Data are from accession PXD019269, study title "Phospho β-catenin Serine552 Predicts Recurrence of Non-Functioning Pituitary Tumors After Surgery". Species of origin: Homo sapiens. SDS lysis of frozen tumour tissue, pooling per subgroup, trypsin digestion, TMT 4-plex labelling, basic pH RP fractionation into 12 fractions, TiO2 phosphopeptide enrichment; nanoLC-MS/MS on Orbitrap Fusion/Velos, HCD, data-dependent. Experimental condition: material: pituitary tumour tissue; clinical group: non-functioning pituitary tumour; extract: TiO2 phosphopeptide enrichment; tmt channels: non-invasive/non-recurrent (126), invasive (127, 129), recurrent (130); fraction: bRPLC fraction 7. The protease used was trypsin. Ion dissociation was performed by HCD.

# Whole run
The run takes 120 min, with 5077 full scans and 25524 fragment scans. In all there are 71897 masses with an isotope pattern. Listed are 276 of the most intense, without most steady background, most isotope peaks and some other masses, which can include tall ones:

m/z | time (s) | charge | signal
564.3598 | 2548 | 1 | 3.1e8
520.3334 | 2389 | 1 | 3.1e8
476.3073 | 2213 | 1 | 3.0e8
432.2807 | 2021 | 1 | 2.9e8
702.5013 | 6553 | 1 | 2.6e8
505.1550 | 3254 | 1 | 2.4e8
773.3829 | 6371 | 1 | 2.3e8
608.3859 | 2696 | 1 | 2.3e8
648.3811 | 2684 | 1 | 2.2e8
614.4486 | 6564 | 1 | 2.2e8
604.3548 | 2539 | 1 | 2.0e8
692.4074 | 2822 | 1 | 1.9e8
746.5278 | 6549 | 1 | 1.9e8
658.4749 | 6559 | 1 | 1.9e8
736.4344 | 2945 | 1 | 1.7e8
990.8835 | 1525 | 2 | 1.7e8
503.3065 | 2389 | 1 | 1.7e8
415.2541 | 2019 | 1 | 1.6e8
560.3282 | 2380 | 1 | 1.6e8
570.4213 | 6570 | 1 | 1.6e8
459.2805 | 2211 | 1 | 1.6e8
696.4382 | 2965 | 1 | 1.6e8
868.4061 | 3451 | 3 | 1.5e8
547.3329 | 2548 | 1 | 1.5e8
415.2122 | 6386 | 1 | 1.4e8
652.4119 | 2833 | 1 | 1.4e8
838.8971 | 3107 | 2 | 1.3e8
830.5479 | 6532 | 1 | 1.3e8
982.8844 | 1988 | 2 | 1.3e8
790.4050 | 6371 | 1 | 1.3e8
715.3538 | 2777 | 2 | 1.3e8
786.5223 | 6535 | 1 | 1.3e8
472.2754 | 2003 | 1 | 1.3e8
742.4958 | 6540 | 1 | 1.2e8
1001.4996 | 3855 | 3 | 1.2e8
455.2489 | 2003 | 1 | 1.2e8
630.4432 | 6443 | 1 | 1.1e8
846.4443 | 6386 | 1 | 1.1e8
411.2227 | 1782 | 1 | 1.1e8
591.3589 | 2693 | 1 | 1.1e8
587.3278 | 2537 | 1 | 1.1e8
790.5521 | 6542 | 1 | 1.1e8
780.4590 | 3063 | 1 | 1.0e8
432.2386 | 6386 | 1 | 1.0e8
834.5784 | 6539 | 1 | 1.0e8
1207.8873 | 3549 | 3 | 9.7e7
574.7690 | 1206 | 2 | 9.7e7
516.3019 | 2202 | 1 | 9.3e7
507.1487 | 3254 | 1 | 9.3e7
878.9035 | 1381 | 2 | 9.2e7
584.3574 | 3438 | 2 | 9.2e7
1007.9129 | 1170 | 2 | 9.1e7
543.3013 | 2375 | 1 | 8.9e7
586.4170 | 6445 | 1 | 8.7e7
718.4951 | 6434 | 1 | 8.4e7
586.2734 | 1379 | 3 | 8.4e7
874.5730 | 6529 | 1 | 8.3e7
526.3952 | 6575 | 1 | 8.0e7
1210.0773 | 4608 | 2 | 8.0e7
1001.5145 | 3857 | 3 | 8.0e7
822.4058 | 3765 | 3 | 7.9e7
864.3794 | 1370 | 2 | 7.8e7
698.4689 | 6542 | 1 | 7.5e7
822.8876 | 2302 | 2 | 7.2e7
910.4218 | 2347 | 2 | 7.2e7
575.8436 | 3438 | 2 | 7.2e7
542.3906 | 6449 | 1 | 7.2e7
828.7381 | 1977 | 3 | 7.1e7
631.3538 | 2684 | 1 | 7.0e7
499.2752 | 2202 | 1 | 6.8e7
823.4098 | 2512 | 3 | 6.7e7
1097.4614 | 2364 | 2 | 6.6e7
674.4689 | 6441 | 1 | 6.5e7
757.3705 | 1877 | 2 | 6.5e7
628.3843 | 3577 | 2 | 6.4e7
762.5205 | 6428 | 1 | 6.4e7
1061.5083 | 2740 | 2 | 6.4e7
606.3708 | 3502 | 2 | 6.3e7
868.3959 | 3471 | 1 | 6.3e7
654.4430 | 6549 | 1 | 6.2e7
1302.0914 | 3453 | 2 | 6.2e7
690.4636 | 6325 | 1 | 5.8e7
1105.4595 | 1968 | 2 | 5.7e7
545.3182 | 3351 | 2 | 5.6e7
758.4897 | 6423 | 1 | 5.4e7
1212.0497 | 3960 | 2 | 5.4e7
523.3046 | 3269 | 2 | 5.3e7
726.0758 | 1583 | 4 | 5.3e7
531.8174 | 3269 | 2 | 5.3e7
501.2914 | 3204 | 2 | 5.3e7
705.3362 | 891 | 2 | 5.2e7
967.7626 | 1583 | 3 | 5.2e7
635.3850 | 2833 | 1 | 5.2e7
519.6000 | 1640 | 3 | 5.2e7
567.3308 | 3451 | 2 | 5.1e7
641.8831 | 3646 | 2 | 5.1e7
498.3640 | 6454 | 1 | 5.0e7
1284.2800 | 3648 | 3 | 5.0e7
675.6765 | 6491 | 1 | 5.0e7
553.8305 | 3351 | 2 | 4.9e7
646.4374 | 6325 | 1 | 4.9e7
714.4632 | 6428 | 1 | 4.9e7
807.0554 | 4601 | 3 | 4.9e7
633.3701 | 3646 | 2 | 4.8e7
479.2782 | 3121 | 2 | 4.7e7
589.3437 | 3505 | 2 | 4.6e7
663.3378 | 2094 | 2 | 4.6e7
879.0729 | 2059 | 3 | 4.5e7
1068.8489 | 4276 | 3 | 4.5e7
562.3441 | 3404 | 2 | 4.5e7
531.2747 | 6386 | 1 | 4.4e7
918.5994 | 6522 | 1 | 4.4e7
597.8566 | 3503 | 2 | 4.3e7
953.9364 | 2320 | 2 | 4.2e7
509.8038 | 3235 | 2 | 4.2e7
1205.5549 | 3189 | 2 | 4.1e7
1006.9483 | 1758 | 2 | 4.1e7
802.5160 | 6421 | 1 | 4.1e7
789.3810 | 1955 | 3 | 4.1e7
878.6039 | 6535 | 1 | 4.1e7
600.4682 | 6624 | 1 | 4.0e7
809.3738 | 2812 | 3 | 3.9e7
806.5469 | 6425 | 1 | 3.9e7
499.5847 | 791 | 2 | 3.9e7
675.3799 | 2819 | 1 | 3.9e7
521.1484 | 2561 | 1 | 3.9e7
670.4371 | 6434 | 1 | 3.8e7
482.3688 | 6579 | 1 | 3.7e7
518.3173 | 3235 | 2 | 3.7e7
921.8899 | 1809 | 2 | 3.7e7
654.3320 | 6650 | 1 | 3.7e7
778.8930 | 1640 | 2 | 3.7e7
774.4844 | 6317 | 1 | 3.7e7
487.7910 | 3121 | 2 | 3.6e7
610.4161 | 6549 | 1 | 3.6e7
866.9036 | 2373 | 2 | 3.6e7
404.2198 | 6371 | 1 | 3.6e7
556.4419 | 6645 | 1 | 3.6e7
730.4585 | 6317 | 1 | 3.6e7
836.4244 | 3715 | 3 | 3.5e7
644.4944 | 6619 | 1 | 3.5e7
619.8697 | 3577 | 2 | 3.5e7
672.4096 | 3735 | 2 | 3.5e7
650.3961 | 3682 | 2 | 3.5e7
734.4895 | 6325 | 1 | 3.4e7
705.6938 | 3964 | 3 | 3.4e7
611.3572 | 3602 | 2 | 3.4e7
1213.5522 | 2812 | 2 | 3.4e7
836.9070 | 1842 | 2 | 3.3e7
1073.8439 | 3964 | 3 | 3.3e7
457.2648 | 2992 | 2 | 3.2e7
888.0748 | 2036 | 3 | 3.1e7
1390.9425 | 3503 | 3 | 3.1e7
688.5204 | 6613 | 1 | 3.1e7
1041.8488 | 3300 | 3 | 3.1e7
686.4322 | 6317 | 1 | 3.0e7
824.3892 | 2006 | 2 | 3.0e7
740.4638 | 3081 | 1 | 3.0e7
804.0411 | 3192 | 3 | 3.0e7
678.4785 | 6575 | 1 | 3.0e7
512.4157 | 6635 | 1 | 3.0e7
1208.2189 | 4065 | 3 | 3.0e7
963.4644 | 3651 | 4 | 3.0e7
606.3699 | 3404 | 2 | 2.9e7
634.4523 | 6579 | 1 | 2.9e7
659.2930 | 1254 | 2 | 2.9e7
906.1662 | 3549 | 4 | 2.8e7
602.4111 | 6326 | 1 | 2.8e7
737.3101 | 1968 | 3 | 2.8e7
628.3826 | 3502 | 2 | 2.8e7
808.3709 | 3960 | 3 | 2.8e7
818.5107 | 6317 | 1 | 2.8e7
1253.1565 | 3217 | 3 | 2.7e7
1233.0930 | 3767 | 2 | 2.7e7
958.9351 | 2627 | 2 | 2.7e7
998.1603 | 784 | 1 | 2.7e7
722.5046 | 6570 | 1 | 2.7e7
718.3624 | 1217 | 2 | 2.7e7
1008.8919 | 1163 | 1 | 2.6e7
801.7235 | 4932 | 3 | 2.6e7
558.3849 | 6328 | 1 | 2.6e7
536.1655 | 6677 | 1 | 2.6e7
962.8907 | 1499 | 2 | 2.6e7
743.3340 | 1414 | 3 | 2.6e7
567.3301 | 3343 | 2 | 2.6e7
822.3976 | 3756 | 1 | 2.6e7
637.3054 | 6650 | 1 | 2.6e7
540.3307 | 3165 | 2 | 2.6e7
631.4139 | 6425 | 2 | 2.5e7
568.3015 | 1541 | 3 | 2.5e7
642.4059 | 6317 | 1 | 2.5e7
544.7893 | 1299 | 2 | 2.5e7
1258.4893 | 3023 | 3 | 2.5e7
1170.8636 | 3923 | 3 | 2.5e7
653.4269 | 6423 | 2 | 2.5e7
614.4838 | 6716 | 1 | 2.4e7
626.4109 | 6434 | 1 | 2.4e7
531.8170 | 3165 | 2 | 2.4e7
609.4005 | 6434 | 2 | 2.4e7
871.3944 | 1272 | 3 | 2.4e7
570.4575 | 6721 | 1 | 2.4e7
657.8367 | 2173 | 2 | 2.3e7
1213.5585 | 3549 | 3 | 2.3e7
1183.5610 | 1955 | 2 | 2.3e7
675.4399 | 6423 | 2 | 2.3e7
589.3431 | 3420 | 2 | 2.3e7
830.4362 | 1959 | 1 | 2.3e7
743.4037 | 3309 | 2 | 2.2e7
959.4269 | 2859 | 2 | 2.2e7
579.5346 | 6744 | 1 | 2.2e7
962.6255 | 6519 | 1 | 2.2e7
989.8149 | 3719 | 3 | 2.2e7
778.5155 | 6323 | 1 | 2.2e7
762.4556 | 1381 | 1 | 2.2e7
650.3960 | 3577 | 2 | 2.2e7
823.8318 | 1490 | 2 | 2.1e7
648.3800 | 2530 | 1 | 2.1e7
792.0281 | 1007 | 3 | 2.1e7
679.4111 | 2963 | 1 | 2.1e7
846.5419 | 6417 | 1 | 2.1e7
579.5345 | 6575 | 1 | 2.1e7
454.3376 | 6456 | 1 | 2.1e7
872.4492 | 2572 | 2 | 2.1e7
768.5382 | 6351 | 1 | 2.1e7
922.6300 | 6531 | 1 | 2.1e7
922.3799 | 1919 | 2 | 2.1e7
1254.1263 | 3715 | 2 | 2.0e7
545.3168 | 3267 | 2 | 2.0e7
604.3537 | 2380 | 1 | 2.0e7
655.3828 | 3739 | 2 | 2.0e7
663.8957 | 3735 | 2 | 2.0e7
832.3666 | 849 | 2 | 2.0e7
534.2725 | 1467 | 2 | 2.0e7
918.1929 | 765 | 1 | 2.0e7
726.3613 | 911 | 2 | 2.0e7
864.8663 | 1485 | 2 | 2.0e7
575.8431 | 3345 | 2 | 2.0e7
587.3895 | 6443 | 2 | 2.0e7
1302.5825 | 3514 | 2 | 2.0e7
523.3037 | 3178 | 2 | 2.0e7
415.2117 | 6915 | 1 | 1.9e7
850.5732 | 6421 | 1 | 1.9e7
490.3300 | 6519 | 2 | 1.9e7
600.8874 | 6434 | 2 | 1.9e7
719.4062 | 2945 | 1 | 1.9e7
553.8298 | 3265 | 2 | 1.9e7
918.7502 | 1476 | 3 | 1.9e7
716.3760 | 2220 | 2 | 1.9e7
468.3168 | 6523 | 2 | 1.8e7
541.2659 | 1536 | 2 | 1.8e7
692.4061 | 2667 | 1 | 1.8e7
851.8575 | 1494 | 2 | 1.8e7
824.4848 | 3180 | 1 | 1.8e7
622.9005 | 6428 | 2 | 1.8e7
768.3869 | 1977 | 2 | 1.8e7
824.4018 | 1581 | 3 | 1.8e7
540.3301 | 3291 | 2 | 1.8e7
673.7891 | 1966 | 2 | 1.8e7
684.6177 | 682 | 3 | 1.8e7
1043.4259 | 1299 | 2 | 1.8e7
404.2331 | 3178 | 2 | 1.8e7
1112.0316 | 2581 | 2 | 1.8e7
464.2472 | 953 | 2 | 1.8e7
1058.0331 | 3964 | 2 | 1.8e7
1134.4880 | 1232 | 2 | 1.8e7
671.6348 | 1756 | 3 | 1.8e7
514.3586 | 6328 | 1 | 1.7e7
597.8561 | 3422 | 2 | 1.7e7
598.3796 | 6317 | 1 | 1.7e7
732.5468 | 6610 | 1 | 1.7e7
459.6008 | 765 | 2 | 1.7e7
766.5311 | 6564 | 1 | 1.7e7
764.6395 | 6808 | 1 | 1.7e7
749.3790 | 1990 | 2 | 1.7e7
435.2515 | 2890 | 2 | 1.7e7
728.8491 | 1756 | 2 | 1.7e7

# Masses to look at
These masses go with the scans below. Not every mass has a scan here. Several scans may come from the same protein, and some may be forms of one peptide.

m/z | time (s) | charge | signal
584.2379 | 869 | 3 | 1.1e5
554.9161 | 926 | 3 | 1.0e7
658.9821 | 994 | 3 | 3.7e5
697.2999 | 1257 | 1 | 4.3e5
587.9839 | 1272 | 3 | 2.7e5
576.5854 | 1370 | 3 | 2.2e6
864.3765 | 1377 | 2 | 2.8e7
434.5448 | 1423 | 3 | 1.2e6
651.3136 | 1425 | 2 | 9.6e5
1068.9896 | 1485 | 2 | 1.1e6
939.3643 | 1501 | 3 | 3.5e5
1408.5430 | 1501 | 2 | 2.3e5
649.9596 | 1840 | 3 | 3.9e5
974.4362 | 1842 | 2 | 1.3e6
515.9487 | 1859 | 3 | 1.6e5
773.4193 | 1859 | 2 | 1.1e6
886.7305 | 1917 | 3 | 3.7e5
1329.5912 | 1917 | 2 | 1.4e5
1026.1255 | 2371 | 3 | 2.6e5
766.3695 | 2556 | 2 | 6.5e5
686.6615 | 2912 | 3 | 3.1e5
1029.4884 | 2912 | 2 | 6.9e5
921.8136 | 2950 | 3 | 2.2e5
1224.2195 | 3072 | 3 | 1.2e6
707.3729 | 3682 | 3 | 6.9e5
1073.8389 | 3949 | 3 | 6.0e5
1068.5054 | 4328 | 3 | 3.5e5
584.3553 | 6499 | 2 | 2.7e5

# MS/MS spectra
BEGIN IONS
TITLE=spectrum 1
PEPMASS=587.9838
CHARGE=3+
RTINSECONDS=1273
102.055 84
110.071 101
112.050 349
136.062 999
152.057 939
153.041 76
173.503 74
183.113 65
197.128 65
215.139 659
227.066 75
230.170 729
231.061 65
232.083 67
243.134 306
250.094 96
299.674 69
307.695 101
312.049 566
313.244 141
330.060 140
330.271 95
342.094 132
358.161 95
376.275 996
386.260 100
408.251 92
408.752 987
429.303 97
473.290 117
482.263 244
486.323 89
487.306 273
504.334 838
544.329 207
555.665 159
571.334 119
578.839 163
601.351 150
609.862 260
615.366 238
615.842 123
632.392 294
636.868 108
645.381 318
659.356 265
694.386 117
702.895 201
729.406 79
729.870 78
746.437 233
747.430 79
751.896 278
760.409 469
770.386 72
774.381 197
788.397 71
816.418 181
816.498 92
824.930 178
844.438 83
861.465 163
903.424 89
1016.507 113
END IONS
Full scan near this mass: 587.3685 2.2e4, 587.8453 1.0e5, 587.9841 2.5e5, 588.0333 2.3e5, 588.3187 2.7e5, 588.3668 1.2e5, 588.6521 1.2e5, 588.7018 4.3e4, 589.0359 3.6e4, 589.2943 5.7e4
Assignments: y1+ (376.275), y2+ (504.334), y3+ (632.392), y4+ (746.437), y5+ (861.465), y6++ (609.862), y7++ (645.381), y8++ (702.895), y9++ (760.409), y10++ (824.930), b2+ (243.134), b3+ (358.161), b7+ (1016.507), y2-H2O+ (486.323), y2-NH3+ (487.306), y3-NH3+ (615.366), y4-NH3+ (729.406), y5-NH3+ (844.438), y6-NH3++ (601.351), y7-NH3++ (636.868), y8-NH3++ (694.386), y9-NH3++ (751.896), y10-NH3++ (816.418), a2+ (215.139), int(DD) (231.061), int(AK(+229.16)) (429.303), int(K(+229.16)D) (473.290), int(DAK(+229.16)) (544.329), int(DDAK(+229.16)) (659.356), immonium E (102.055), cleaved tag (230.170)
Candidates:
- LEDDAK(+229.16)DNQQK(+229.16) - secure

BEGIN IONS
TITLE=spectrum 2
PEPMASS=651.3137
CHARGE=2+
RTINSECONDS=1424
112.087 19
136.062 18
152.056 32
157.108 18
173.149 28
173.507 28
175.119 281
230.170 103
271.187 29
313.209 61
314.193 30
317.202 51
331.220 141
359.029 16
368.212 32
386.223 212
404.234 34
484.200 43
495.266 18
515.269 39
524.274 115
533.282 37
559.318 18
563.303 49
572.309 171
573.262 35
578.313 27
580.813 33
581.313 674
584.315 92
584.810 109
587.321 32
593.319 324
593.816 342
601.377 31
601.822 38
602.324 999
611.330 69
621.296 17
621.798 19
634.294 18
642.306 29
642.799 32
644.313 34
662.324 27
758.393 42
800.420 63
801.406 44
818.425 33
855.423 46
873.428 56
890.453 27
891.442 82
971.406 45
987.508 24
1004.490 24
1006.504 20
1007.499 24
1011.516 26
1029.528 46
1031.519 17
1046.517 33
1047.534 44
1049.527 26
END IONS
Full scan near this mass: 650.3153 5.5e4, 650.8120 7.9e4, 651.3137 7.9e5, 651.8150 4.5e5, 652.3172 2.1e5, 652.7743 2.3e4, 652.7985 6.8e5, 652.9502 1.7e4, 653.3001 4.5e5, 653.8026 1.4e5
Assignments: y1+ (175.119), y2+ (331.220), y7+ (818.425), b1+ (317.202), b2+ (484.200), b7+ (971.406), y1-H2O+ (157.108), y2-H2O+ (313.209), y2-NH3+ (314.193), y7-H2O+ (800.420), y7-NH3+ (801.406), b2-H3PO4+ (386.223), b7-H3PO4+ (873.428), b8-H3PO4+ (1029.528), b8-H3PO4++ (515.269), precursor-H3PO4++ (602.324), precursor-H2O++ (642.306), precursor-NH3++ (642.799), int(PAFGDR) (644.313), immonium R-NH3 (112.087), cleaved tag (230.170)
Candidates:
- (+229.16)-SS(+79.97)PAFGDRR - secure

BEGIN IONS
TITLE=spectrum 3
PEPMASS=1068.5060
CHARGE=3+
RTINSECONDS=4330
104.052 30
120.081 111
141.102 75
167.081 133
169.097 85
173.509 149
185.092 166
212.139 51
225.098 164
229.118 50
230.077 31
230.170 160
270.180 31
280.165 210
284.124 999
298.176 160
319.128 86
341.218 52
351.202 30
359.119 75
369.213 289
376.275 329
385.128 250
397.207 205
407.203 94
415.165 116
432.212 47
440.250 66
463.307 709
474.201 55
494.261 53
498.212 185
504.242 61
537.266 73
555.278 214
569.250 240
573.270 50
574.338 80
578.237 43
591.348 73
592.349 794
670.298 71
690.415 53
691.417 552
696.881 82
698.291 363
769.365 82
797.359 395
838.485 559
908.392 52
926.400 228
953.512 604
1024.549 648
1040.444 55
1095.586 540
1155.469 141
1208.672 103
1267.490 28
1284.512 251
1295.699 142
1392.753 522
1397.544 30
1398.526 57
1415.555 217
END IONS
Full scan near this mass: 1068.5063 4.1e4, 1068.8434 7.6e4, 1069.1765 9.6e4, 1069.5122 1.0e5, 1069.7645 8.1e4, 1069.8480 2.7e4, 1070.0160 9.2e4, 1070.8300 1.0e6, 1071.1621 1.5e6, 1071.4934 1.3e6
Assignments: y1+ (376.275), y2+ (463.307), y3+ (592.349), y4+ (691.417), y5+ (838.485), y6+ (953.512), y7+ (1024.549), y8+ (1095.586), y9+ (1208.672), y10+ (1295.699), y11+ (1392.753), y11++ (696.881), b2+ (225.098), b3+ (385.128), b4+ (498.212), b5+ (569.250), b6+ (698.291), b7+ (797.359), b8+ (926.400), b9+ (1040.444), b10+ (1155.469), b10++ (578.237), b11+ (1284.512), b12+ (1415.555), y3-H2O+ (574.338), b8-H2O+ (908.392), b11-NH3+ (1267.490), b12-H2O+ (1397.544), b12-NH3+ (1398.526), a6+ (670.298), a7+ (769.365), int(PA-CO) (141.102), int(PS-H2O) (167.081), int(PA) (169.097), int(PS) (185.092), int(EV) (229.118), int(ND) (230.077), int(LPS-H2O) (280.165), int(PAD) (284.124), int(LPS) (298.176), int(END) (359.119), int(PSLA) (369.213), int(PADL) (397.207), int(MPAD) (415.165), int(PSLAA) (440.250), int(C(+57.02)IAE) (474.201), int(PADLP) (494.261), int(PSLAAD) (555.278), immonium M (104.052), immonium F (120.081), cleaved tag (230.170)
Candidates:
- SHC(+57.02)IAEVENDEMPADLPSLAADFVESK(+229.16) - secure

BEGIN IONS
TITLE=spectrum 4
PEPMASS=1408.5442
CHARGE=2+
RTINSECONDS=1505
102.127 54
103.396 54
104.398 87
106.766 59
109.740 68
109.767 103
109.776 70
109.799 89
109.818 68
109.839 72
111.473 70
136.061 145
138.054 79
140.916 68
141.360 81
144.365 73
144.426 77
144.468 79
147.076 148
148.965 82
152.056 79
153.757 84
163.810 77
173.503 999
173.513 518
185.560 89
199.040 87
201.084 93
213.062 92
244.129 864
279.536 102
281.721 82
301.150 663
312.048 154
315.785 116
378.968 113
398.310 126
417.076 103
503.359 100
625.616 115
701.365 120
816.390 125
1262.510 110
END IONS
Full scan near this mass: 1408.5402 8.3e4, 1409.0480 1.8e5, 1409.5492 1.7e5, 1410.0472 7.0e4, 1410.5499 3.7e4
Assignments: y1+ (147.076), y2+ (244.129), y3+ (301.150), b5+ (701.365), b6+ (816.390), b10+ (1262.510)
Candidates:
- (+229.16)-APESSDDSEDSSDSSSGSEEDGEGPQ - uncertain

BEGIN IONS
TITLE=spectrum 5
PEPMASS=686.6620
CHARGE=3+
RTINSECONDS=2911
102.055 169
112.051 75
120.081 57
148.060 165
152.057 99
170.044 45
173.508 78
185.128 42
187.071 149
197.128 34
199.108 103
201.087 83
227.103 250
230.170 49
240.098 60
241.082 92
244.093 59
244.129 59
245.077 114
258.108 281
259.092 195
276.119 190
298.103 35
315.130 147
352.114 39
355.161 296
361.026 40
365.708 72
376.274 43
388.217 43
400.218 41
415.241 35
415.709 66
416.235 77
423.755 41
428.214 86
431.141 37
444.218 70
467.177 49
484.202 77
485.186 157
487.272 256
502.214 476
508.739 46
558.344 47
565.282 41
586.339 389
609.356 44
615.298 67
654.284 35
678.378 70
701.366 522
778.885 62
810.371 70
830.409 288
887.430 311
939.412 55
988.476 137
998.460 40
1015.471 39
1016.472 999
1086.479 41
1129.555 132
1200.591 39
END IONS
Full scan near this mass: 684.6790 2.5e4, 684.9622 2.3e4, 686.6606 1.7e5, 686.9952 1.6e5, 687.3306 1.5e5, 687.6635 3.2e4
Assignments: y1+ (148.060), y2+ (276.119), y4+ (502.214), y5+ (615.298), b2+ (416.235), b3+ (487.272), b4+ (586.339), b5+ (701.366), b6+ (830.409), b7+ (887.430), b8+ (1016.472), b9+ (1129.555), b10+ (1200.591), y2-H2O+ (258.108), y2-NH3+ (259.092), y4-H2O+ (484.202), y4-NH3+ (485.186), b8-H2O+ (998.460), a4+ (558.344), a8+ (988.476), int(IA) (185.128), int(EG) (187.071), int(PE-CO) (199.108), int(EA) (201.087), int(PE) (227.103), int(EN) (244.093), int(DE) (245.077), int(AEN) (315.130), int(PEQ) (355.161), int(IAEN) (428.214), int(DEGE) (431.141), immonium E (102.055), cleaved tag (230.170)
Candidates:
- (+229.16)-GEAVDEGEIAENLPEQE - secure

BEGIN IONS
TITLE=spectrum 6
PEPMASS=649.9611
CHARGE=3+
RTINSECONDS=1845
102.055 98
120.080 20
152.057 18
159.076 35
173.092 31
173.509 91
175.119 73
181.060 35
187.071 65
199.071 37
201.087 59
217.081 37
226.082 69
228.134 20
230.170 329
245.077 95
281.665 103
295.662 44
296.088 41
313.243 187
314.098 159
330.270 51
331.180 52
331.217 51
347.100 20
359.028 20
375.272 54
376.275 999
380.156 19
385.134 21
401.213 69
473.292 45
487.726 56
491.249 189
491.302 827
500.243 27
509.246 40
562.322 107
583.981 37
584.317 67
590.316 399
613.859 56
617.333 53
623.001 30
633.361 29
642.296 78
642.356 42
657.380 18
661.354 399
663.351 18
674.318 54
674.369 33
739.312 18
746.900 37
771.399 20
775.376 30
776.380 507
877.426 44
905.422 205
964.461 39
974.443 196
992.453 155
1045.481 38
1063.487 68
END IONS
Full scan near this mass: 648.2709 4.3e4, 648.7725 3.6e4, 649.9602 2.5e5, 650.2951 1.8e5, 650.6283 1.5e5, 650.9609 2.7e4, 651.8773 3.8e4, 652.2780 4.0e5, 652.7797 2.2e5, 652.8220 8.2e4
Assignments: y1+ (376.275), y2+ (491.302), y3+ (642.296), b1+ (331.217), b2+ (491.249), b3+ (590.316), b4+ (661.354), b5+ (776.380), b6+ (905.422), b7+ (992.453), b8+ (1063.487), y2-H2O+ (473.292), y4-NH3+ (739.312), b7-H2O+ (974.443), b8-H2O+ (1045.481), a3+ (562.322), a4+ (633.361), a6+ (877.426), a7+ (964.461), int(SA) (159.076), int(AE-CO) (173.092), int(AD) (187.071), int(ES-H2O) (199.071), int(AE) (201.087), int(ES) (217.081), int(DE) (245.077), immonium E (102.055), cleaved tag (230.170)
Candidates:
- (+229.16)-TC(+57.02)VADESAENC(+47.98)DK(+229.16) - probable

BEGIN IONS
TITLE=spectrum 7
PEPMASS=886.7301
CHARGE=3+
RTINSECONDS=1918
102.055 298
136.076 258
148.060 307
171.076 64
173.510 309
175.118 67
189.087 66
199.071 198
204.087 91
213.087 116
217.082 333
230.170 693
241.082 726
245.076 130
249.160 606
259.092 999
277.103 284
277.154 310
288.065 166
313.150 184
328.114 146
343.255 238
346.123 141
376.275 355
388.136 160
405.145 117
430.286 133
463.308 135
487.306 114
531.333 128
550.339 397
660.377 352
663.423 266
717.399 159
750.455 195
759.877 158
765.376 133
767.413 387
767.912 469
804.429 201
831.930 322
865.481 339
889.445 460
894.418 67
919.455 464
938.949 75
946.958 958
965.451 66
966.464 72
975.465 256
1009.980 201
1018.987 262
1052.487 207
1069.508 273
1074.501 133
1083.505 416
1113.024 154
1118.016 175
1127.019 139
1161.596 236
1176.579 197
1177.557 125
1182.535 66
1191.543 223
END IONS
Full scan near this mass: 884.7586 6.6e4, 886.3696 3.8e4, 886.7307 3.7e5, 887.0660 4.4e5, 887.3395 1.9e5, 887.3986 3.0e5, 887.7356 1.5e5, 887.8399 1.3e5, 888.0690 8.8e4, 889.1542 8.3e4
Assignments: y1+ (148.060), y2+ (277.103), b1+ (343.255), b2+ (430.286), b3+ (531.333), b4+ (660.377), b5+ (717.399), b6+ (804.429), b7+ (919.455), b10++ (767.413), b11++ (831.930), b12++ (889.445), b13++ (946.958), b14++ (975.465), b15++ (1018.987), b16++ (1083.505), b17++ (1127.019), b18++ (1191.543), y2-H2O+ (259.092), y3-H2O+ (388.136), b14-H2O++ (966.464), b15-H2O++ (1009.980), b16-H2O++ (1074.501), b17-H2O++ (1118.016), b18-H2O++ (1182.535), int(ST-H2O) (171.076), int(ST) (189.087), int(SE-H2O) (199.071), int(SE) (217.082), int(ED) (245.076), int(ESE-H2O) (328.114), int(ESE) (346.123), int(EK(+229.16)) (487.306), immonium E (102.055), cleaved tag (230.170), b10++ iso1 (767.912)
Candidates:
- (+229.16)-LSTEGSDQEK(+229.16)EDDGSESEEE - secure

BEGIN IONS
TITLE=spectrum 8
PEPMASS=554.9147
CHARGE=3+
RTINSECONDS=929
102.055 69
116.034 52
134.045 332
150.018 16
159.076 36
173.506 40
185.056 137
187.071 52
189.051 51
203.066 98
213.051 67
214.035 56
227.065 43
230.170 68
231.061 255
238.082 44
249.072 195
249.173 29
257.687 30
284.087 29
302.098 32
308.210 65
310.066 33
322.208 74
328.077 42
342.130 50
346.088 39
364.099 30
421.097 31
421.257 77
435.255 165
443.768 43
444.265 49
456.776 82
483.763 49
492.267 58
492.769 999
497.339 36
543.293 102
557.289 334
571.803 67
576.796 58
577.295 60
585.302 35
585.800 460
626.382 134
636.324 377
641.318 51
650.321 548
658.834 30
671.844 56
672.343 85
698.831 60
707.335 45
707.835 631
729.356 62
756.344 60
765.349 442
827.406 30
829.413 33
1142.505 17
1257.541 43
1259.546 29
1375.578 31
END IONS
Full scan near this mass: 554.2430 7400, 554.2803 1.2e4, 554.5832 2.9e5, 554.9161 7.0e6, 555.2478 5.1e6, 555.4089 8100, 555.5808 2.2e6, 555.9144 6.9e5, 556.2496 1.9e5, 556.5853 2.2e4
Assignments: y1+ (134.045), y2+ (249.072), y3+ (364.099), b2++ (257.687), b3++ (322.208), b5++ (435.255), b6++ (492.769), b7++ (557.289), b8++ (585.800), b9++ (650.321), b10++ (707.835), b11++ (765.349), y1-H2O+ (116.034), y2-H2O+ (231.061), y3-H2O+ (346.088), b2-NH3+ (497.339), b2-NH3++ (249.173), b3-NH3+ (626.382), b6-H2O++ (483.763), b8-H2O++ (576.796), b9-H2O++ (641.318), b10-H2O++ (698.831), b11-H2O++ (756.344), int(EG-CO) (159.076), int(EG) (187.071), int(DEG-H2O) (284.087), int(DEG) (302.098), int(PED) (342.130), immonium E (102.055), cleaved tag (230.170), b8-H2O++ iso1 (577.295)
Candidates:
- (+229.16)-KREPEDEGEDDD - secure

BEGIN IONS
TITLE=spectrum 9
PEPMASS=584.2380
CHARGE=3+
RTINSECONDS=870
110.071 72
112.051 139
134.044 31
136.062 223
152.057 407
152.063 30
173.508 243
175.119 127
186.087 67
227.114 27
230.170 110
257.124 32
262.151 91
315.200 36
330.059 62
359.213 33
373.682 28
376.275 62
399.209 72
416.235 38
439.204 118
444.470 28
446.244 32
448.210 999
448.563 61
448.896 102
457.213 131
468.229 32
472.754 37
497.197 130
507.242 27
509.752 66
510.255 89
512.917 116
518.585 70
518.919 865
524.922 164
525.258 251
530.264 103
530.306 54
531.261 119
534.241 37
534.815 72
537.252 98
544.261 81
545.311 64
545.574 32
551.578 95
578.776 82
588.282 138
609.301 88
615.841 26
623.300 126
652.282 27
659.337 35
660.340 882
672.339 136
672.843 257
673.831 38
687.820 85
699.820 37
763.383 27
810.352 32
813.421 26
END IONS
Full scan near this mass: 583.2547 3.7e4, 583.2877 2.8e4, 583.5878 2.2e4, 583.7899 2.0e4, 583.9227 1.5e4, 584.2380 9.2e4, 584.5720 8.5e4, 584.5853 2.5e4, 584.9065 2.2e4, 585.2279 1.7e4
Assignments: y1+ (175.119), y2+ (262.151), y3+ (399.209), b1+ (359.213), b2+ (446.244), b3+ (545.311), b4+ (660.340), b7++ (509.752), y4-H3PO4+ (468.229), y8-H3PO4++ (497.197), b8-H3PO4++ (544.261), precursor-H3PO4+++ (551.578), immonium H (110.071), cleaved tag (230.170)
Candidates:
- (+229.16)-ESVDSRDS(+79.97)S(+79.97)HSR - probable
- (+229.16)-ESVDS(+79.97)RDSS(+79.97)HSR - outside chance
The fragments leave the site open.

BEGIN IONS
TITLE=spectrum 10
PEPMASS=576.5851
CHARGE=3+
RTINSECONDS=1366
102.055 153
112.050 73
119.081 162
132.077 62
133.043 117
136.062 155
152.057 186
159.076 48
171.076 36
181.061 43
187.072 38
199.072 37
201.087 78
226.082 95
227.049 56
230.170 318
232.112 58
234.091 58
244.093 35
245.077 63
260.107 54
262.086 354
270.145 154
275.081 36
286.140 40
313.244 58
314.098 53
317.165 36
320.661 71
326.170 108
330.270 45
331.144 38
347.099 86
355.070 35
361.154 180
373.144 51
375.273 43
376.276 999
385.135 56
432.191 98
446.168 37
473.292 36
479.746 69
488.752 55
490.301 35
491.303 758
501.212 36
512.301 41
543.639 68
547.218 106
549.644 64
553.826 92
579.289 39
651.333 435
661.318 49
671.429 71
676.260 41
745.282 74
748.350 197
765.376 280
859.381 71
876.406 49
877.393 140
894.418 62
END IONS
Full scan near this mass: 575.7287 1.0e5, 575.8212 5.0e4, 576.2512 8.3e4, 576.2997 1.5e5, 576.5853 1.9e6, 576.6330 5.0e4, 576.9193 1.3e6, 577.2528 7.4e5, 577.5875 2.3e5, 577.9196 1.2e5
Assignments: y1+ (376.276), y2+ (491.303), y3+ (651.333), y3++ (326.170), y4+ (765.376), y5+ (894.418), b2+ (262.086), b3+ (361.154), b4+ (432.191), b5+ (547.218), b6+ (676.260), y2-H2O+ (473.292), y3-H2O++ (317.165), y4-NH3+ (748.350), y5-H2O+ (876.406), y5-NH3+ (877.393), b7-H2O+ (745.282), a2+ (234.091), int(SA) (159.076), int(AD) (187.072), int(AE) (201.087), int(EN-H2O) (226.082), int(C(+57.02)V-CO) (232.112), int(EN) (244.093), int(DE) (245.077), int(C(+57.02)V) (260.107), int(NC(+57.02)) (275.081), int(VAD) (286.140), int(C(+57.02)VA) (331.144), int(C(+57.02)VAD) (446.168), immonium E (102.055), immonium C(cam) (133.043), cleaved tag (230.170)
Candidates:
- TC(+57.02)VADESAENC(+57.02)DK(+229.16) - secure

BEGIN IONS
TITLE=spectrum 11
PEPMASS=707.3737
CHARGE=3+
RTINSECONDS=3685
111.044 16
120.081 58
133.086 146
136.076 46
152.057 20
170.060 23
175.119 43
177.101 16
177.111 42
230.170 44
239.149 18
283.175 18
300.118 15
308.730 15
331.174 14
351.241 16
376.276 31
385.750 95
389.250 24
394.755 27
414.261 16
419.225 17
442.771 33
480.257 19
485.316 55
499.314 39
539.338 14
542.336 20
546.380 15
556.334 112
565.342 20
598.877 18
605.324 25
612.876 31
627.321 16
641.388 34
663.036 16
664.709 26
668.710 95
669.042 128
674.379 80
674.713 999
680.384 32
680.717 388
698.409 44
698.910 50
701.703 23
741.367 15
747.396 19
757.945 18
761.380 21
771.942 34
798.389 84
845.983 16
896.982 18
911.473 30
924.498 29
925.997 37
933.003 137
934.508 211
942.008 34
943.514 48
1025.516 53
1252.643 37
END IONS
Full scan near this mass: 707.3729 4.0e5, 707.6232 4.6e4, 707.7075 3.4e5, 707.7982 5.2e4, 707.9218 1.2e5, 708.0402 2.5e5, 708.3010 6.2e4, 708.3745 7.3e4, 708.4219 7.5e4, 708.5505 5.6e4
Assignments: y1+ (175.119), y4+ (480.257), y5+ (627.321), y6+ (741.367), y7+ (798.389), y8+ (911.473), y9+ (1025.516), y12+ (1252.643), b3++ (351.241), b8++ (605.324), b11++ (747.396), b4-H3PO4++ (385.750), b5-H3PO4++ (414.261), b6-H3PO4++ (442.771), b7-H3PO4++ (499.314), b8-H3PO4++ (556.334), b9-H3PO4++ (612.876), b10-H3PO4++ (641.388), b11-H3PO4++ (698.409), b12-H3PO4++ (771.942), precursor-H3PO4+++ (674.713), precursor-NH3+++ (701.703), immonium F (120.081), cleaved tag (230.170), b11-H3PO4++ iso1 (698.910)
Candidates:
- (+229.16)-GK(+229.16)GS(+79.97)GGLNLGNFFASR - secure

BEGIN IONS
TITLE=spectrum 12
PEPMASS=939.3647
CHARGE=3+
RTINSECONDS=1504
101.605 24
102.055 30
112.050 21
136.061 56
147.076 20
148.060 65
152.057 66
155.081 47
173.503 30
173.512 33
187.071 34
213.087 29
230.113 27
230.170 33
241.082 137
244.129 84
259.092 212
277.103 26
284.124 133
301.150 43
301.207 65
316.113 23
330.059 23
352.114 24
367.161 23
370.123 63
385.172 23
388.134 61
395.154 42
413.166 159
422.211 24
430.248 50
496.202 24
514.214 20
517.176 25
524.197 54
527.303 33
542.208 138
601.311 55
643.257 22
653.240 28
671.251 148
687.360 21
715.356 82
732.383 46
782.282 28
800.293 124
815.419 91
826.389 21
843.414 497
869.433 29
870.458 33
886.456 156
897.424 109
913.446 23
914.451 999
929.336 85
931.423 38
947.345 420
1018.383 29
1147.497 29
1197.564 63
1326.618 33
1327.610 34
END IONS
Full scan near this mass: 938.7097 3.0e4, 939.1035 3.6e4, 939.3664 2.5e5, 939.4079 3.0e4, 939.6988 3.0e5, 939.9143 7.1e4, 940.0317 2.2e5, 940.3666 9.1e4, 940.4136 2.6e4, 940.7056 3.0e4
Assignments: y1+ (147.076), y2+ (244.129), y3+ (301.150), b1+ (301.207), b3+ (527.303), b7+ (931.423), b9+ (1147.497), y3-NH3+ (284.124), y4-NH3+ (413.166), y9-H2O+ (929.336), immonium E (102.055), cleaved tag (230.170)
Candidates:
- (+229.16)-APESSDDSEDSSDSSSGSEEDGEGPQ - probable

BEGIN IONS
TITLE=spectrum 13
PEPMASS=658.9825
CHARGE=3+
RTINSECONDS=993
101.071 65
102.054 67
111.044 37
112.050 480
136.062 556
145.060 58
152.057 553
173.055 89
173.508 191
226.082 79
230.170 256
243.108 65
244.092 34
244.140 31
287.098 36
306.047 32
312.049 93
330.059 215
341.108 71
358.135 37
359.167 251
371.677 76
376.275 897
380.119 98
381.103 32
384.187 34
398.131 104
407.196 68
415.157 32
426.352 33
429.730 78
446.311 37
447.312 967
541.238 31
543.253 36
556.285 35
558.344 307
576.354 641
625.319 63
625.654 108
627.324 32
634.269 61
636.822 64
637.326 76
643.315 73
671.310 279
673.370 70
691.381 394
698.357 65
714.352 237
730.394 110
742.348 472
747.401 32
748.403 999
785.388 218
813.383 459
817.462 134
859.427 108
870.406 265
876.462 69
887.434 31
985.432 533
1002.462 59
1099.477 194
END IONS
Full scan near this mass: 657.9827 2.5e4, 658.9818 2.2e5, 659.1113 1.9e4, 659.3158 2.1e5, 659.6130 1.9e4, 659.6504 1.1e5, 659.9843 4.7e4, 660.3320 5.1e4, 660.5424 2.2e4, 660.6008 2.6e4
Assignments: y1+ (376.275), y2+ (447.312), y3+ (576.354), y4+ (691.381), y5+ (748.403), y6+ (876.462), b3+ (359.167), b5+ (543.253), b6+ (671.310), b7+ (742.348), b7++ (371.677), b8+ (813.383), b8++ (407.196), b9+ (870.406), b10+ (985.432), b11+ (1099.477), y3-H2O+ (558.344), y4-H2O+ (673.370), y5-H2O+ (730.394), y6-NH3+ (859.427), y6-H2O++ (429.730), b11-H2O++ (541.238), b13-NH3++ (634.269), a6+ (643.315), a7+ (714.352), a8+ (785.388), int(GD-CO) (145.060), int(GD) (173.055), int(NQ) (243.108), int(AGD) (244.092), int(SR) (244.140), int(GDN) (287.098), int(DNQ) (358.135), int(PSQA) (384.187), int(GDNQ) (415.157), immonium Q (101.071), immonium E (102.054), cleaved tag (230.170)
Candidates:
- DSRPSQAAGDNQGDEAK(+229.16) - secure

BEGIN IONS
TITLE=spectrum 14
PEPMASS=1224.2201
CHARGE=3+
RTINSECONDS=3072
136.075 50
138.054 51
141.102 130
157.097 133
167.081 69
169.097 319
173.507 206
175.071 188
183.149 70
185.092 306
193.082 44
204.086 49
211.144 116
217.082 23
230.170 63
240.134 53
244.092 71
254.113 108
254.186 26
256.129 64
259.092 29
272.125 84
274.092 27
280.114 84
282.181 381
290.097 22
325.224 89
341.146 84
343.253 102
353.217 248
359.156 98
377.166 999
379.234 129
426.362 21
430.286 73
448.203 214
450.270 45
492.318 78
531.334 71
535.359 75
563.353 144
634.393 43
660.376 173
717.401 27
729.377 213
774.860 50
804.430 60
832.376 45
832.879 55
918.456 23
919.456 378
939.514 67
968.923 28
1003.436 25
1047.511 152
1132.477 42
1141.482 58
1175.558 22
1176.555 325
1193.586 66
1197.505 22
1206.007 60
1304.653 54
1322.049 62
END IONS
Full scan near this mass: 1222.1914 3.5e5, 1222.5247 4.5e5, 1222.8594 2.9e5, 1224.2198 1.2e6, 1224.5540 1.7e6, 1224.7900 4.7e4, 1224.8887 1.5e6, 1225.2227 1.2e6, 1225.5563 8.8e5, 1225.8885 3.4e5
Assignments: y2+ (193.082), y3+ (280.114), y4+ (377.166), y5+ (448.203), y8+ (729.377), y10+ (939.514), b10+ (1304.653), b12++ (774.860), b13++ (832.376), b16++ (968.923), b19++ (1141.482), b20++ (1206.007), y2-H2O+ (175.071), y4-H2O+ (359.156), b17-H2O++ (1003.436), b19-H2O++ (1132.477), b22-H2O++ (1322.049), int(PSS-H2O) (254.113), int(SAP) (256.129), int(PSS) (272.125), int(APL) (282.181), int(PALA) (353.217), int(APLP) (379.234), int(PALAP) (450.270), int(PLPAL) (492.318), int(PLPALA) (563.353), immonium Y (136.075), cleaved tag (230.170), b13++ iso1 (832.879)
Candidates:
- LSTEGSDQEK(+229.16)EDDGSESEEEYSAPLPALAPSSS - probable

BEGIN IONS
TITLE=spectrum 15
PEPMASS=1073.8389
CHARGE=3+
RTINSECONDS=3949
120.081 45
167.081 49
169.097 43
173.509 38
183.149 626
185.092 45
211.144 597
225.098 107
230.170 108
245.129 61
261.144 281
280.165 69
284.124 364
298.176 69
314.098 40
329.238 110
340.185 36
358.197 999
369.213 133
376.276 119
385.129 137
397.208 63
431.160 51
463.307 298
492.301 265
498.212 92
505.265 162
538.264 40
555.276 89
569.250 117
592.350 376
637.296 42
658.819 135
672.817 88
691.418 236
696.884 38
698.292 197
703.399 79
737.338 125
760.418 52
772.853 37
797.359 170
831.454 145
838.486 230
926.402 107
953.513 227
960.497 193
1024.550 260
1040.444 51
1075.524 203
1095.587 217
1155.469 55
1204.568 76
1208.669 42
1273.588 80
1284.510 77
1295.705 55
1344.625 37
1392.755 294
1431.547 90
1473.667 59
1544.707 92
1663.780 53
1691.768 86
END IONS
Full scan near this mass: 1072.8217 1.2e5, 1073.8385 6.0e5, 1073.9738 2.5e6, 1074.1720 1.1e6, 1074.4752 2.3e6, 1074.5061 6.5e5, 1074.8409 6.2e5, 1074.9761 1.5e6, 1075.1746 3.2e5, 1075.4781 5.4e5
Relative to scan 3, this peptide measures about 16.00 Da heavier. Shared peaks include scan 3's y5+, y6+, y7+, y8+, y9+, y10+, y11+ and y11++. Moved by the same mass: that scan's b12+ to 1431.547.
Assignments: y1+ (376.276), y2+ (463.307), y3+ (592.350), y4+ (691.418), y5+ (838.486), y6+ (953.513), y7+ (1024.550), y8+ (1095.587), y9+ (1208.669), y10+ (1295.705), y11+ (1392.755), y11++ (696.884), b2+ (225.098), b3+ (385.129), b4+ (498.212), b5+ (569.250), b6+ (698.292), b7+ (797.359), b8+ (926.402), b9+ (1040.444), b10+ (1155.469), b11+ (1284.510), b12+ (1431.547), int(LPS-H2O) (280.165), int(PAD) (284.124), int(LPS) (298.176), int(PSLA) (369.213), int(PADL) (397.208), int(M(+15.99)PAD) (431.160), int(PSLAAD) (555.276), immonium F (120.081), cleaved tag (230.170)
Candidates:
- SHC(+57.02)IAEVENDEM(+15.99)PADLPSLAADFVESK(+229.16) - secure

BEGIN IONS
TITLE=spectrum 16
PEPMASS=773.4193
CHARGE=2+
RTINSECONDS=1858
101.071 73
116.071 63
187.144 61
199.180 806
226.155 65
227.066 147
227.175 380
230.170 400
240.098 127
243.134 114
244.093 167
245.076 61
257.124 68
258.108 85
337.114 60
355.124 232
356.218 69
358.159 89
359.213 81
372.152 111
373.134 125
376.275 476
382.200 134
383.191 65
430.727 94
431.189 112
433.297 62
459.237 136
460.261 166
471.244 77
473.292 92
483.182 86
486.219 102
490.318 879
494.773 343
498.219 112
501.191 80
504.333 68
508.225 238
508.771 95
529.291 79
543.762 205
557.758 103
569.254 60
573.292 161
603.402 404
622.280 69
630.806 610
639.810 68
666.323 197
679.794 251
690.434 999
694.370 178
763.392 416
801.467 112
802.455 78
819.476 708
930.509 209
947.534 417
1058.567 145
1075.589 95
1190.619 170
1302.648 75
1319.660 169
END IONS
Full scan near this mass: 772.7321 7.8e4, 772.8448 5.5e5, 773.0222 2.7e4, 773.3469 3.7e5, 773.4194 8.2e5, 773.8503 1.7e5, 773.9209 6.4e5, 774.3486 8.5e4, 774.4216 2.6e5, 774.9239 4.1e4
Assignments: y1+ (376.275), y2+ (490.318), y3+ (603.402), y4+ (690.434), y5+ (819.476), y6+ (947.534), y7+ (1075.589), y8+ (1190.619), y9+ (1319.660), b2+ (227.175), b3+ (356.218), b4+ (471.244), y2-NH3+ (473.292), y5-H2O+ (801.467), y5-NH3+ (802.455), y6-NH3+ (930.509), y7-NH3+ (1058.567), y7-H2O++ (529.291), a2+ (199.180), int(ED-H2O) (227.066), int(QE-H2O) (240.098), int(IE) (243.134), int(DQ) (244.093), int(ED) (245.076), int(QQ) (257.124), int(QE) (258.108), int(EDQ-H2O) (355.124), int(IED) (358.159), int(DQQ) (372.152), int(EDQ) (373.134), int(IEDQ) (486.219), int(EDQQ) (501.191), immonium Q (101.071), cleaved tag (230.170)
Candidates:
- IIEDQQESLNK(+229.16) - secure

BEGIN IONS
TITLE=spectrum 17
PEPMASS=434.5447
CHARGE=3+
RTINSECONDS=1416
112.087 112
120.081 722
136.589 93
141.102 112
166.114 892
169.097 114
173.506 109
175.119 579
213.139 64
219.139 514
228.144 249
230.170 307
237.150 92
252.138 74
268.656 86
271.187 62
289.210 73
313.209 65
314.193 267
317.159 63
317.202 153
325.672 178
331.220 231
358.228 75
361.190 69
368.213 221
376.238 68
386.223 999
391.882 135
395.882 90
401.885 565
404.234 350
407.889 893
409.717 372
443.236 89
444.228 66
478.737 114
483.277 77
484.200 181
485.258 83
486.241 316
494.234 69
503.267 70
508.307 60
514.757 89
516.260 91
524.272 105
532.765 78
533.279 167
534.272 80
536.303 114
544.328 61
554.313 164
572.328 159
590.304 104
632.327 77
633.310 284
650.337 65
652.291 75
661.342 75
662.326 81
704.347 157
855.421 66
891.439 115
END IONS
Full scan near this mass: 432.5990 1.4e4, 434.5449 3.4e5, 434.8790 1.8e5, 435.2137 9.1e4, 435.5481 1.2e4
Same neutral mass as scan 2, at another charge and at about the same time. Shared peaks include that scan's b1+, b2+, y1+ and y2+.
Assignments: y1+ (175.119), y2+ (331.220), y2++ (166.114), y4+ (503.267), y4++ (252.138), y5+ (650.337), y5++ (325.672), y6++ (361.190), y7++ (409.717), b1+ (317.202), b2+ (484.200), b4+ (652.291), y2-H2O+ (313.209), y2-NH3+ (314.193), y4-H2O+ (485.258), y4-NH3+ (486.241), y5-H2O+ (632.327), y5-NH3+ (633.310), y5-NH3++ (317.159), y6-NH3+ (704.347), y8-H3PO4++ (444.228), b2-H3PO4+ (386.223), b3-H3PO4+ (483.277), b4-H3PO4+ (554.313), a1+ (289.210), precursor-H3PO4+++ (401.885), int(PA-CO) (141.102), int(PA) (169.097), immonium R-NH3 (112.087), immonium F (120.081), cleaved tag (230.170)
Candidates:
- (+229.16)-SS(+79.97)PAFGDRR - secure

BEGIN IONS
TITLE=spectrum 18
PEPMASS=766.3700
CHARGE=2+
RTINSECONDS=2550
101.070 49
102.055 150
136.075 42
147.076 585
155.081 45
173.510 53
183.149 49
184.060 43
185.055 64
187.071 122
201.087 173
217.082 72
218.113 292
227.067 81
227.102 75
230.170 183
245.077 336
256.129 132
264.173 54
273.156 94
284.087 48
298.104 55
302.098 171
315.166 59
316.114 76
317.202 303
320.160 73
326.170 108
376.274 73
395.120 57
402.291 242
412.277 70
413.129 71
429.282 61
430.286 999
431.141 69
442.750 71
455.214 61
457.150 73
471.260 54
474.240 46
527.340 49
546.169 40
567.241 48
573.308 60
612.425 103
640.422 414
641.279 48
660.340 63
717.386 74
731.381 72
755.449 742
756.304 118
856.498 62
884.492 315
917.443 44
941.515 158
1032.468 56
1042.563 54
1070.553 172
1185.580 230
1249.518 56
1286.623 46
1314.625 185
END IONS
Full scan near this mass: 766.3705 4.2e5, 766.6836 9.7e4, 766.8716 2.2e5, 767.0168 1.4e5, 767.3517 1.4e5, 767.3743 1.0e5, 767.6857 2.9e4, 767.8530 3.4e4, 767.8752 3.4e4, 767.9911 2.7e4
Assignments: y1+ (147.076), y2+ (218.113), b1+ (317.202), b2+ (430.286), b3+ (527.340), b4+ (640.422), b5+ (755.449), b6+ (884.492), b7+ (941.515), b8+ (1070.553), b9+ (1185.580), b10+ (1314.625), y2-NH3+ (201.087), b2-H2O+ (412.277), a2+ (402.291), a4+ (612.425), a6+ (856.498), a8+ (1042.563), a10+ (1286.623), int(EG) (187.071), int(DE-CO) (217.082), int(DE-H2O) (227.067), int(DE) (245.077), int(DEG-H2O) (284.087), int(EGE-H2O) (298.104), int(DEG) (302.098), int(EGE) (316.114), int(PLD) (326.170), int(DEGE) (431.141), int(PLDE) (455.214), int(PLDEGE) (641.279), immonium Q (101.070), immonium E (102.055), cleaved tag (230.170)
Candidates:
- (+229.16)-SIPLDEGEDEAQ - secure

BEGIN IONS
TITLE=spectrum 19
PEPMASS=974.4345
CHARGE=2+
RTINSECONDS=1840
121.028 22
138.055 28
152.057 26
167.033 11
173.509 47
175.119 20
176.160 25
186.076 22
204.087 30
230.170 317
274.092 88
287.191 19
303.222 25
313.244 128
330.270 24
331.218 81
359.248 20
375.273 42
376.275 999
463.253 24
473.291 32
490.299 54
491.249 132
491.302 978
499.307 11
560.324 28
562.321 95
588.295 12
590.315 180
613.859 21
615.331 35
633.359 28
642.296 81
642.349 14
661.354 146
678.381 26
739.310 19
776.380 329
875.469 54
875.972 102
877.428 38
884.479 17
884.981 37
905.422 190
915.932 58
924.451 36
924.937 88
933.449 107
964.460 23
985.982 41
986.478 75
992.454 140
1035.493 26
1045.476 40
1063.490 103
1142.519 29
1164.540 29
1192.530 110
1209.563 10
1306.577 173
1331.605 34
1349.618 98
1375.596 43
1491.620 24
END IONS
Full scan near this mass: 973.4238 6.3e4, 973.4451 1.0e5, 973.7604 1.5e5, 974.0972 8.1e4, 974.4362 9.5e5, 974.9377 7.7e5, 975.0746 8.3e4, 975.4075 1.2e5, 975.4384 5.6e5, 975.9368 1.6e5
The same neutral mass as scan 6, in a different charge state and at about the same time. Shared peaks include that scan's b4+, b5+, b6+, b7+, b8+, y1+, y2+ and y3+.
Assignments: y1+ (376.275), y2+ (491.302), y3+ (642.296), b1+ (331.218), b2+ (491.249), b3+ (590.315), b4+ (661.354), b5+ (776.380), b6+ (905.422), b7+ (992.454), b8+ (1063.490), b9+ (1192.530), b10+ (1306.577), y1-NH3+ (359.248), y2-H2O+ (473.291), y4-NH3+ (739.310), b8-H2O+ (1045.476), a1+ (303.222), a2+ (463.253), a3+ (562.321), a4+ (633.359), a6+ (877.428), a7+ (964.460), a8+ (1035.493), a9+ (1164.540), cleaved tag (230.170)
Candidates:
- (+229.16)-TC(+57.02)VADESAENC(+47.98)DK(+229.16) - probable

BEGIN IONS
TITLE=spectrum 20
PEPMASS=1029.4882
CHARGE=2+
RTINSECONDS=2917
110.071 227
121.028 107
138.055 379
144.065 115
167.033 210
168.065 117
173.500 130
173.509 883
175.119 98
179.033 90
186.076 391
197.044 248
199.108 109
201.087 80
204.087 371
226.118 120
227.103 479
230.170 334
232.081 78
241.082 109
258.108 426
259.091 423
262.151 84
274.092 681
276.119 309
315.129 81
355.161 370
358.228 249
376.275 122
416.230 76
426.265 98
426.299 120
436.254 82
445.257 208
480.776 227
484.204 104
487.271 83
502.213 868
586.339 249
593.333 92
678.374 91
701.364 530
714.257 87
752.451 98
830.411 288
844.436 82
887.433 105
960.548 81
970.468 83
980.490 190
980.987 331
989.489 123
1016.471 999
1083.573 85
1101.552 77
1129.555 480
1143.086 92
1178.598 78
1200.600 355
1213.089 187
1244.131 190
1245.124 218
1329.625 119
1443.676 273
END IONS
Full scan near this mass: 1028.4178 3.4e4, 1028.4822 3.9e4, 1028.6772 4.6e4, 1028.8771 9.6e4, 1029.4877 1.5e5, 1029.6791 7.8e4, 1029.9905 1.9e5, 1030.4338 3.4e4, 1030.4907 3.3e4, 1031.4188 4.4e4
The same neutral mass as scan 5, at another charge and at about the same time. Shared peaks include scan 5's b5+, b6+, b7+, b8+, b9+, b10+, y2+ and y4+.
Assignments: y2+ (276.119), y4+ (502.213), b2+ (416.230), b3+ (487.271), b4+ (586.339), b5+ (701.364), b6+ (830.411), b7+ (887.433), b8+ (1016.471), b9+ (1129.555), b10+ (1200.600), b11+ (1329.625), b12+ (1443.676), y2-H2O+ (258.108), y2-NH3+ (259.091), y4-H2O+ (484.204), int(AEN) (315.129), int(PEQ) (355.161), cleaved tag (230.170)
Candidates:
- (+229.16)-GEAVDEGEIAENLPEQE - secure

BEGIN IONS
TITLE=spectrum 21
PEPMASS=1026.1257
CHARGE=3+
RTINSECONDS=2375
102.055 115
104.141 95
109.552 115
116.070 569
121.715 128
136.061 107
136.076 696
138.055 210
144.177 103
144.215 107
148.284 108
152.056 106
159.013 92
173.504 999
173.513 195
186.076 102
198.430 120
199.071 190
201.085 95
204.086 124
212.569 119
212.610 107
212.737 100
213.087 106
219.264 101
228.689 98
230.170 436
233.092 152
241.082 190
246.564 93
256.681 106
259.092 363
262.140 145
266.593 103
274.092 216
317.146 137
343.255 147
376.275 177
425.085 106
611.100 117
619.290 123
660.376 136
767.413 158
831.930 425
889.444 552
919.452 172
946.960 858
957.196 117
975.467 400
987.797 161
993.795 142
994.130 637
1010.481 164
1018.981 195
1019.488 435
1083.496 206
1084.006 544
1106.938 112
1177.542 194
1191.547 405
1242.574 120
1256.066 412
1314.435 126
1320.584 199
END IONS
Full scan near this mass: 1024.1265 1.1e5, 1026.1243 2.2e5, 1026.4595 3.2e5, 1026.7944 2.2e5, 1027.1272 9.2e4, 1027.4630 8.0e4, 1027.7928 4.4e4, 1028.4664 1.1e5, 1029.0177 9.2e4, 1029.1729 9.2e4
Relative to scan 7, the neutral mass is about 418.19 Da heavier. Recurring here: scan 7's b10++, b11++, b12++, b13++, b14++, b15++, b16++ and b18++.
Assignments: y1+ (116.070), b1+ (343.255), b4+ (660.376), b7+ (919.452), b10++ (767.413), b11++ (831.930), b12++ (889.444), b13++ (946.960), b14++ (975.467), b15++ (1018.981), b16++ (1083.496), b18++ (1191.547), b19++ (1256.066), b20++ (1320.584), b15-NH3++ (1010.481), immonium E (102.055), immonium Y (136.076), cleaved tag (230.170), b15++ iso1 (1019.488)
Candidates:
- (+229.16)-LSTEGSDQEK(+229.16)EDDGSESEEEYSAP - secure

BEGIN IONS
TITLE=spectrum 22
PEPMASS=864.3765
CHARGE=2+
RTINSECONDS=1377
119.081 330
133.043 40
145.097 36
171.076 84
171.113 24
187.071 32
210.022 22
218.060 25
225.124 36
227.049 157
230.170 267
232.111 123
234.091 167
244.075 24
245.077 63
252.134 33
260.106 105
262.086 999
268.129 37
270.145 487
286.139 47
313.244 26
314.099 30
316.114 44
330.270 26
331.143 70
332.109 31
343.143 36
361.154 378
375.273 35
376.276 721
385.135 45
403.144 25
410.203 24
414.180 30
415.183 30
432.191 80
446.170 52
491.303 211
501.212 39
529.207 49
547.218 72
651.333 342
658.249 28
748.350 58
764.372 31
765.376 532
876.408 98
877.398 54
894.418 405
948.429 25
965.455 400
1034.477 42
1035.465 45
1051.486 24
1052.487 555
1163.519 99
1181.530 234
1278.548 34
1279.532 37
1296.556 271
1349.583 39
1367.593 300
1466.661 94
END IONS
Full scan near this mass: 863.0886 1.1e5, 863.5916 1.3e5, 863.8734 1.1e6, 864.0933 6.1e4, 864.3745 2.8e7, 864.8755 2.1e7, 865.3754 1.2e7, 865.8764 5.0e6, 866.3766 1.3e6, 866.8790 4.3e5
The same neutral mass as scan 10, at another charge and at about the same time. Shared peaks include that scan's b3+, b4+, b5+, y1+, y2+, y3+, y4+ and y5+.
Assignments: y1+ (376.276), y2+ (491.303), y3+ (651.333), y4+ (765.376), y5+ (894.418), y6+ (965.455), y7+ (1052.487), y8+ (1181.530), y9+ (1296.556), y10+ (1367.593), y11+ (1466.661), b2+ (262.086), b3+ (361.154), b4+ (432.191), b5+ (547.218), y4-NH3+ (748.350), y5-H2O+ (876.408), y5-NH3+ (877.398), y6-NH3+ (948.429), y7-H2O+ (1034.477), y7-NH3+ (1035.465), y8-H2O+ (1163.519), y9-H2O+ (1278.548), y9-NH3+ (1279.532), y10-H2O+ (1349.583), b2-H2O+ (244.075), b3-H2O+ (343.143), b4-H2O+ (414.180), b5-H2O+ (529.207), b6-H2O+ (658.249), a2+ (234.091), int(VA) (171.113), int(AD) (187.071), int(C(+57.02)V-CO) (232.111), int(DE) (245.077), int(C(+57.02)V) (260.106), int(VAD) (286.139), int(DES-H2O) (314.099), int(ADE) (316.114), int(C(+57.02)VA) (331.143), int(DES) (332.109), int(ADES) (403.144), int(VADE) (415.183), int(C(+57.02)VAD) (446.170), immonium C(cam) (133.043), cleaved tag (230.170)
Candidates:
- TC(+57.02)VADESAENC(+57.02)DK(+229.16) - secure

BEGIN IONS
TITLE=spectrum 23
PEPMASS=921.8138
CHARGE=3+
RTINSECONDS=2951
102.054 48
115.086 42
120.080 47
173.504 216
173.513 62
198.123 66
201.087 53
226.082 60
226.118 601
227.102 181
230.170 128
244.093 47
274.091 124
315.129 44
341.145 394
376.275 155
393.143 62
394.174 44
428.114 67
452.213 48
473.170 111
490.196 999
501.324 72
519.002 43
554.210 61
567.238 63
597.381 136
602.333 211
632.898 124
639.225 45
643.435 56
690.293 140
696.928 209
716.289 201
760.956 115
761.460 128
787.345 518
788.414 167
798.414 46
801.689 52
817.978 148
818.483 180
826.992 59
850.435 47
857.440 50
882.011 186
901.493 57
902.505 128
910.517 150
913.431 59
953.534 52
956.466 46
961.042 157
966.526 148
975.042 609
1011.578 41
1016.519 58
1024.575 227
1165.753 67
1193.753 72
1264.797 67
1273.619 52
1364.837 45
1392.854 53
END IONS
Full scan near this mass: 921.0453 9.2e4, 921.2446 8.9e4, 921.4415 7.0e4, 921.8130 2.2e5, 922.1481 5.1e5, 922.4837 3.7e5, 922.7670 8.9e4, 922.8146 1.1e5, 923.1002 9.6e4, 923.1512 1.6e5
Assignments: y3+ (393.143), y4+ (490.196), y6+ (716.289), b9+ (1193.753), b9++ (597.381), b10+ (1264.797), b10++ (632.898), b11+ (1392.854), b11++ (696.928), b12++ (760.956), b13++ (817.978), b14++ (882.011), b15++ (910.517), b16++ (975.042), b17++ (1024.575), y4-NH3+ (473.170), b16-NH3++ (966.526), a9+ (1165.753), int(PQ-CO) (198.123), int(PQ) (226.118), int(PE) (227.102), int(QD) (244.093), int(QGE) (315.129), int(PQD) (341.145), int(PEPQ) (452.213), int(PEPQD) (567.238), immonium E (102.054), cleaved tag (230.170), b12++ iso1 (761.460), b13++ iso1 (818.483)
Candidates:
- (+229.16)-VLRPQVTAVAQQNQGEVPEPQDM - secure

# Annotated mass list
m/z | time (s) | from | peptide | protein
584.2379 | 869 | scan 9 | (+229.16)-ESVDSRDS(+79.97)S(+79.97)HSR (site uncertain) | THRAP3
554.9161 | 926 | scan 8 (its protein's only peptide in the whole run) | (+229.16)-KREPEDEGEDDD | ANP32A (rests on one peptide)
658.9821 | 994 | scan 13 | DSRPSQAAGDNQGDEAK(+229.16) | THRAP3
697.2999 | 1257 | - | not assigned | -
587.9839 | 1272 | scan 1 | LEDDAK(+229.16)DNQQK(+229.16) | DYNC1H1
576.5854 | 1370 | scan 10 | TC(+57.02)VADESAENC(+57.02)DK(+229.16) | ALB
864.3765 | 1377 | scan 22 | TC(+57.02)VADESAENC(+57.02)DK(+229.16) | ALB
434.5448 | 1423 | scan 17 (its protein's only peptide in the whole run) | (+229.16)-SS(+79.97)PAFGDRR | ALAD (rests on one peptide)
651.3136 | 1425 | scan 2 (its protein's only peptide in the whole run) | (+229.16)-SS(+79.97)PAFGDRR | ALAD (rests on one peptide)
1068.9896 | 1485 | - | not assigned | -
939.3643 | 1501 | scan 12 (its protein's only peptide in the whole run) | (+229.16)-APESSDDSEDSSDSSSGSEEDGEGPQ | TCOF1 (rests on one peptide)
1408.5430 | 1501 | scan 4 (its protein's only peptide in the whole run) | (+229.16)-APESSDDSEDSSDSSSGSEEDGEGPQ (uncertain) | TCOF1, if the peptide is right (rests on one peptide)
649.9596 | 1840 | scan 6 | (+229.16)-TC(+57.02)VADESAENC(+47.98)DK(+229.16) | ALB
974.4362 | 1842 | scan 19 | (+229.16)-TC(+57.02)VADESAENC(+47.98)DK(+229.16) | ALB
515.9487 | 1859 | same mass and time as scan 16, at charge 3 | IIEDQQESLNK(+229.16) | SSB
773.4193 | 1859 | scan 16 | IIEDQQESLNK(+229.16) | SSB
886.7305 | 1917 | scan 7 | (+229.16)-LSTEGSDQEK(+229.16)EDDGSESEEE | PAM
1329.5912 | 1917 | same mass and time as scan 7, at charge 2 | (+229.16)-LSTEGSDQEK(+229.16)EDDGSESEEE | PAM
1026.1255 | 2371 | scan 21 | (+229.16)-LSTEGSDQEK(+229.16)EDDGSESEEEYSAP | PAM
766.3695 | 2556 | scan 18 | (+229.16)-SIPLDEGEDEAQ | DYNC1H1
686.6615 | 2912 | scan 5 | (+229.16)-GEAVDEGEIAENLPEQE | DYNC1H1
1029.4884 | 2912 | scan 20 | (+229.16)-GEAVDEGEIAENLPEQE | DYNC1H1
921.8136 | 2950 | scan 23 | (+229.16)-VLRPQVTAVAQQNQGEVPEPQDM | DYNC1H1
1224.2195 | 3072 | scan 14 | LSTEGSDQEK(+229.16)EDDGSESEEEYSAPLPALAPSSS | PAM
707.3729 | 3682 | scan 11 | (+229.16)-GK(+229.16)GS(+79.97)GGLNLGNFFASR | PAM
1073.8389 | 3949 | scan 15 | SHC(+57.02)IAEVENDEM(+15.99)PADLPSLAADFVESK(+229.16) | ALB
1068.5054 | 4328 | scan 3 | SHC(+57.02)IAEVENDEMPADLPSLAADFVESK(+229.16) | ALB
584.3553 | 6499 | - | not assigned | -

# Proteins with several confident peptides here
- Scans 1, 5, 18, 20 and 23: 4 peptides of Cytoplasmic dynein 1 heavy chain 1 (DYNC1H1, Q14204). These scans cover residues 483-505, 2119-2135, 2384-2395 and 3419-3429 of its 4646 residues.
- Scans 3, 6, 10, 15, 19 and 22: 2 peptides of Albumin (ALB, P02768). These scans cover residues 76-88 and 311-337 of its 609 residues.
- Scans 7, 11, 14 and 21: 4 peptides of Peptidyl-glycine alpha-amidating monooxygenase (PAM, P19021). These scans cover residues 915-930 and 941-973 of its 973 residues.
- Scans 9 and 13: 2 peptides of Thyroid hormone receptor-associated protein 3 (THRAP3, Q9Y2W1). These scans cover residues 186-202 and 739-750 of its 955 residues.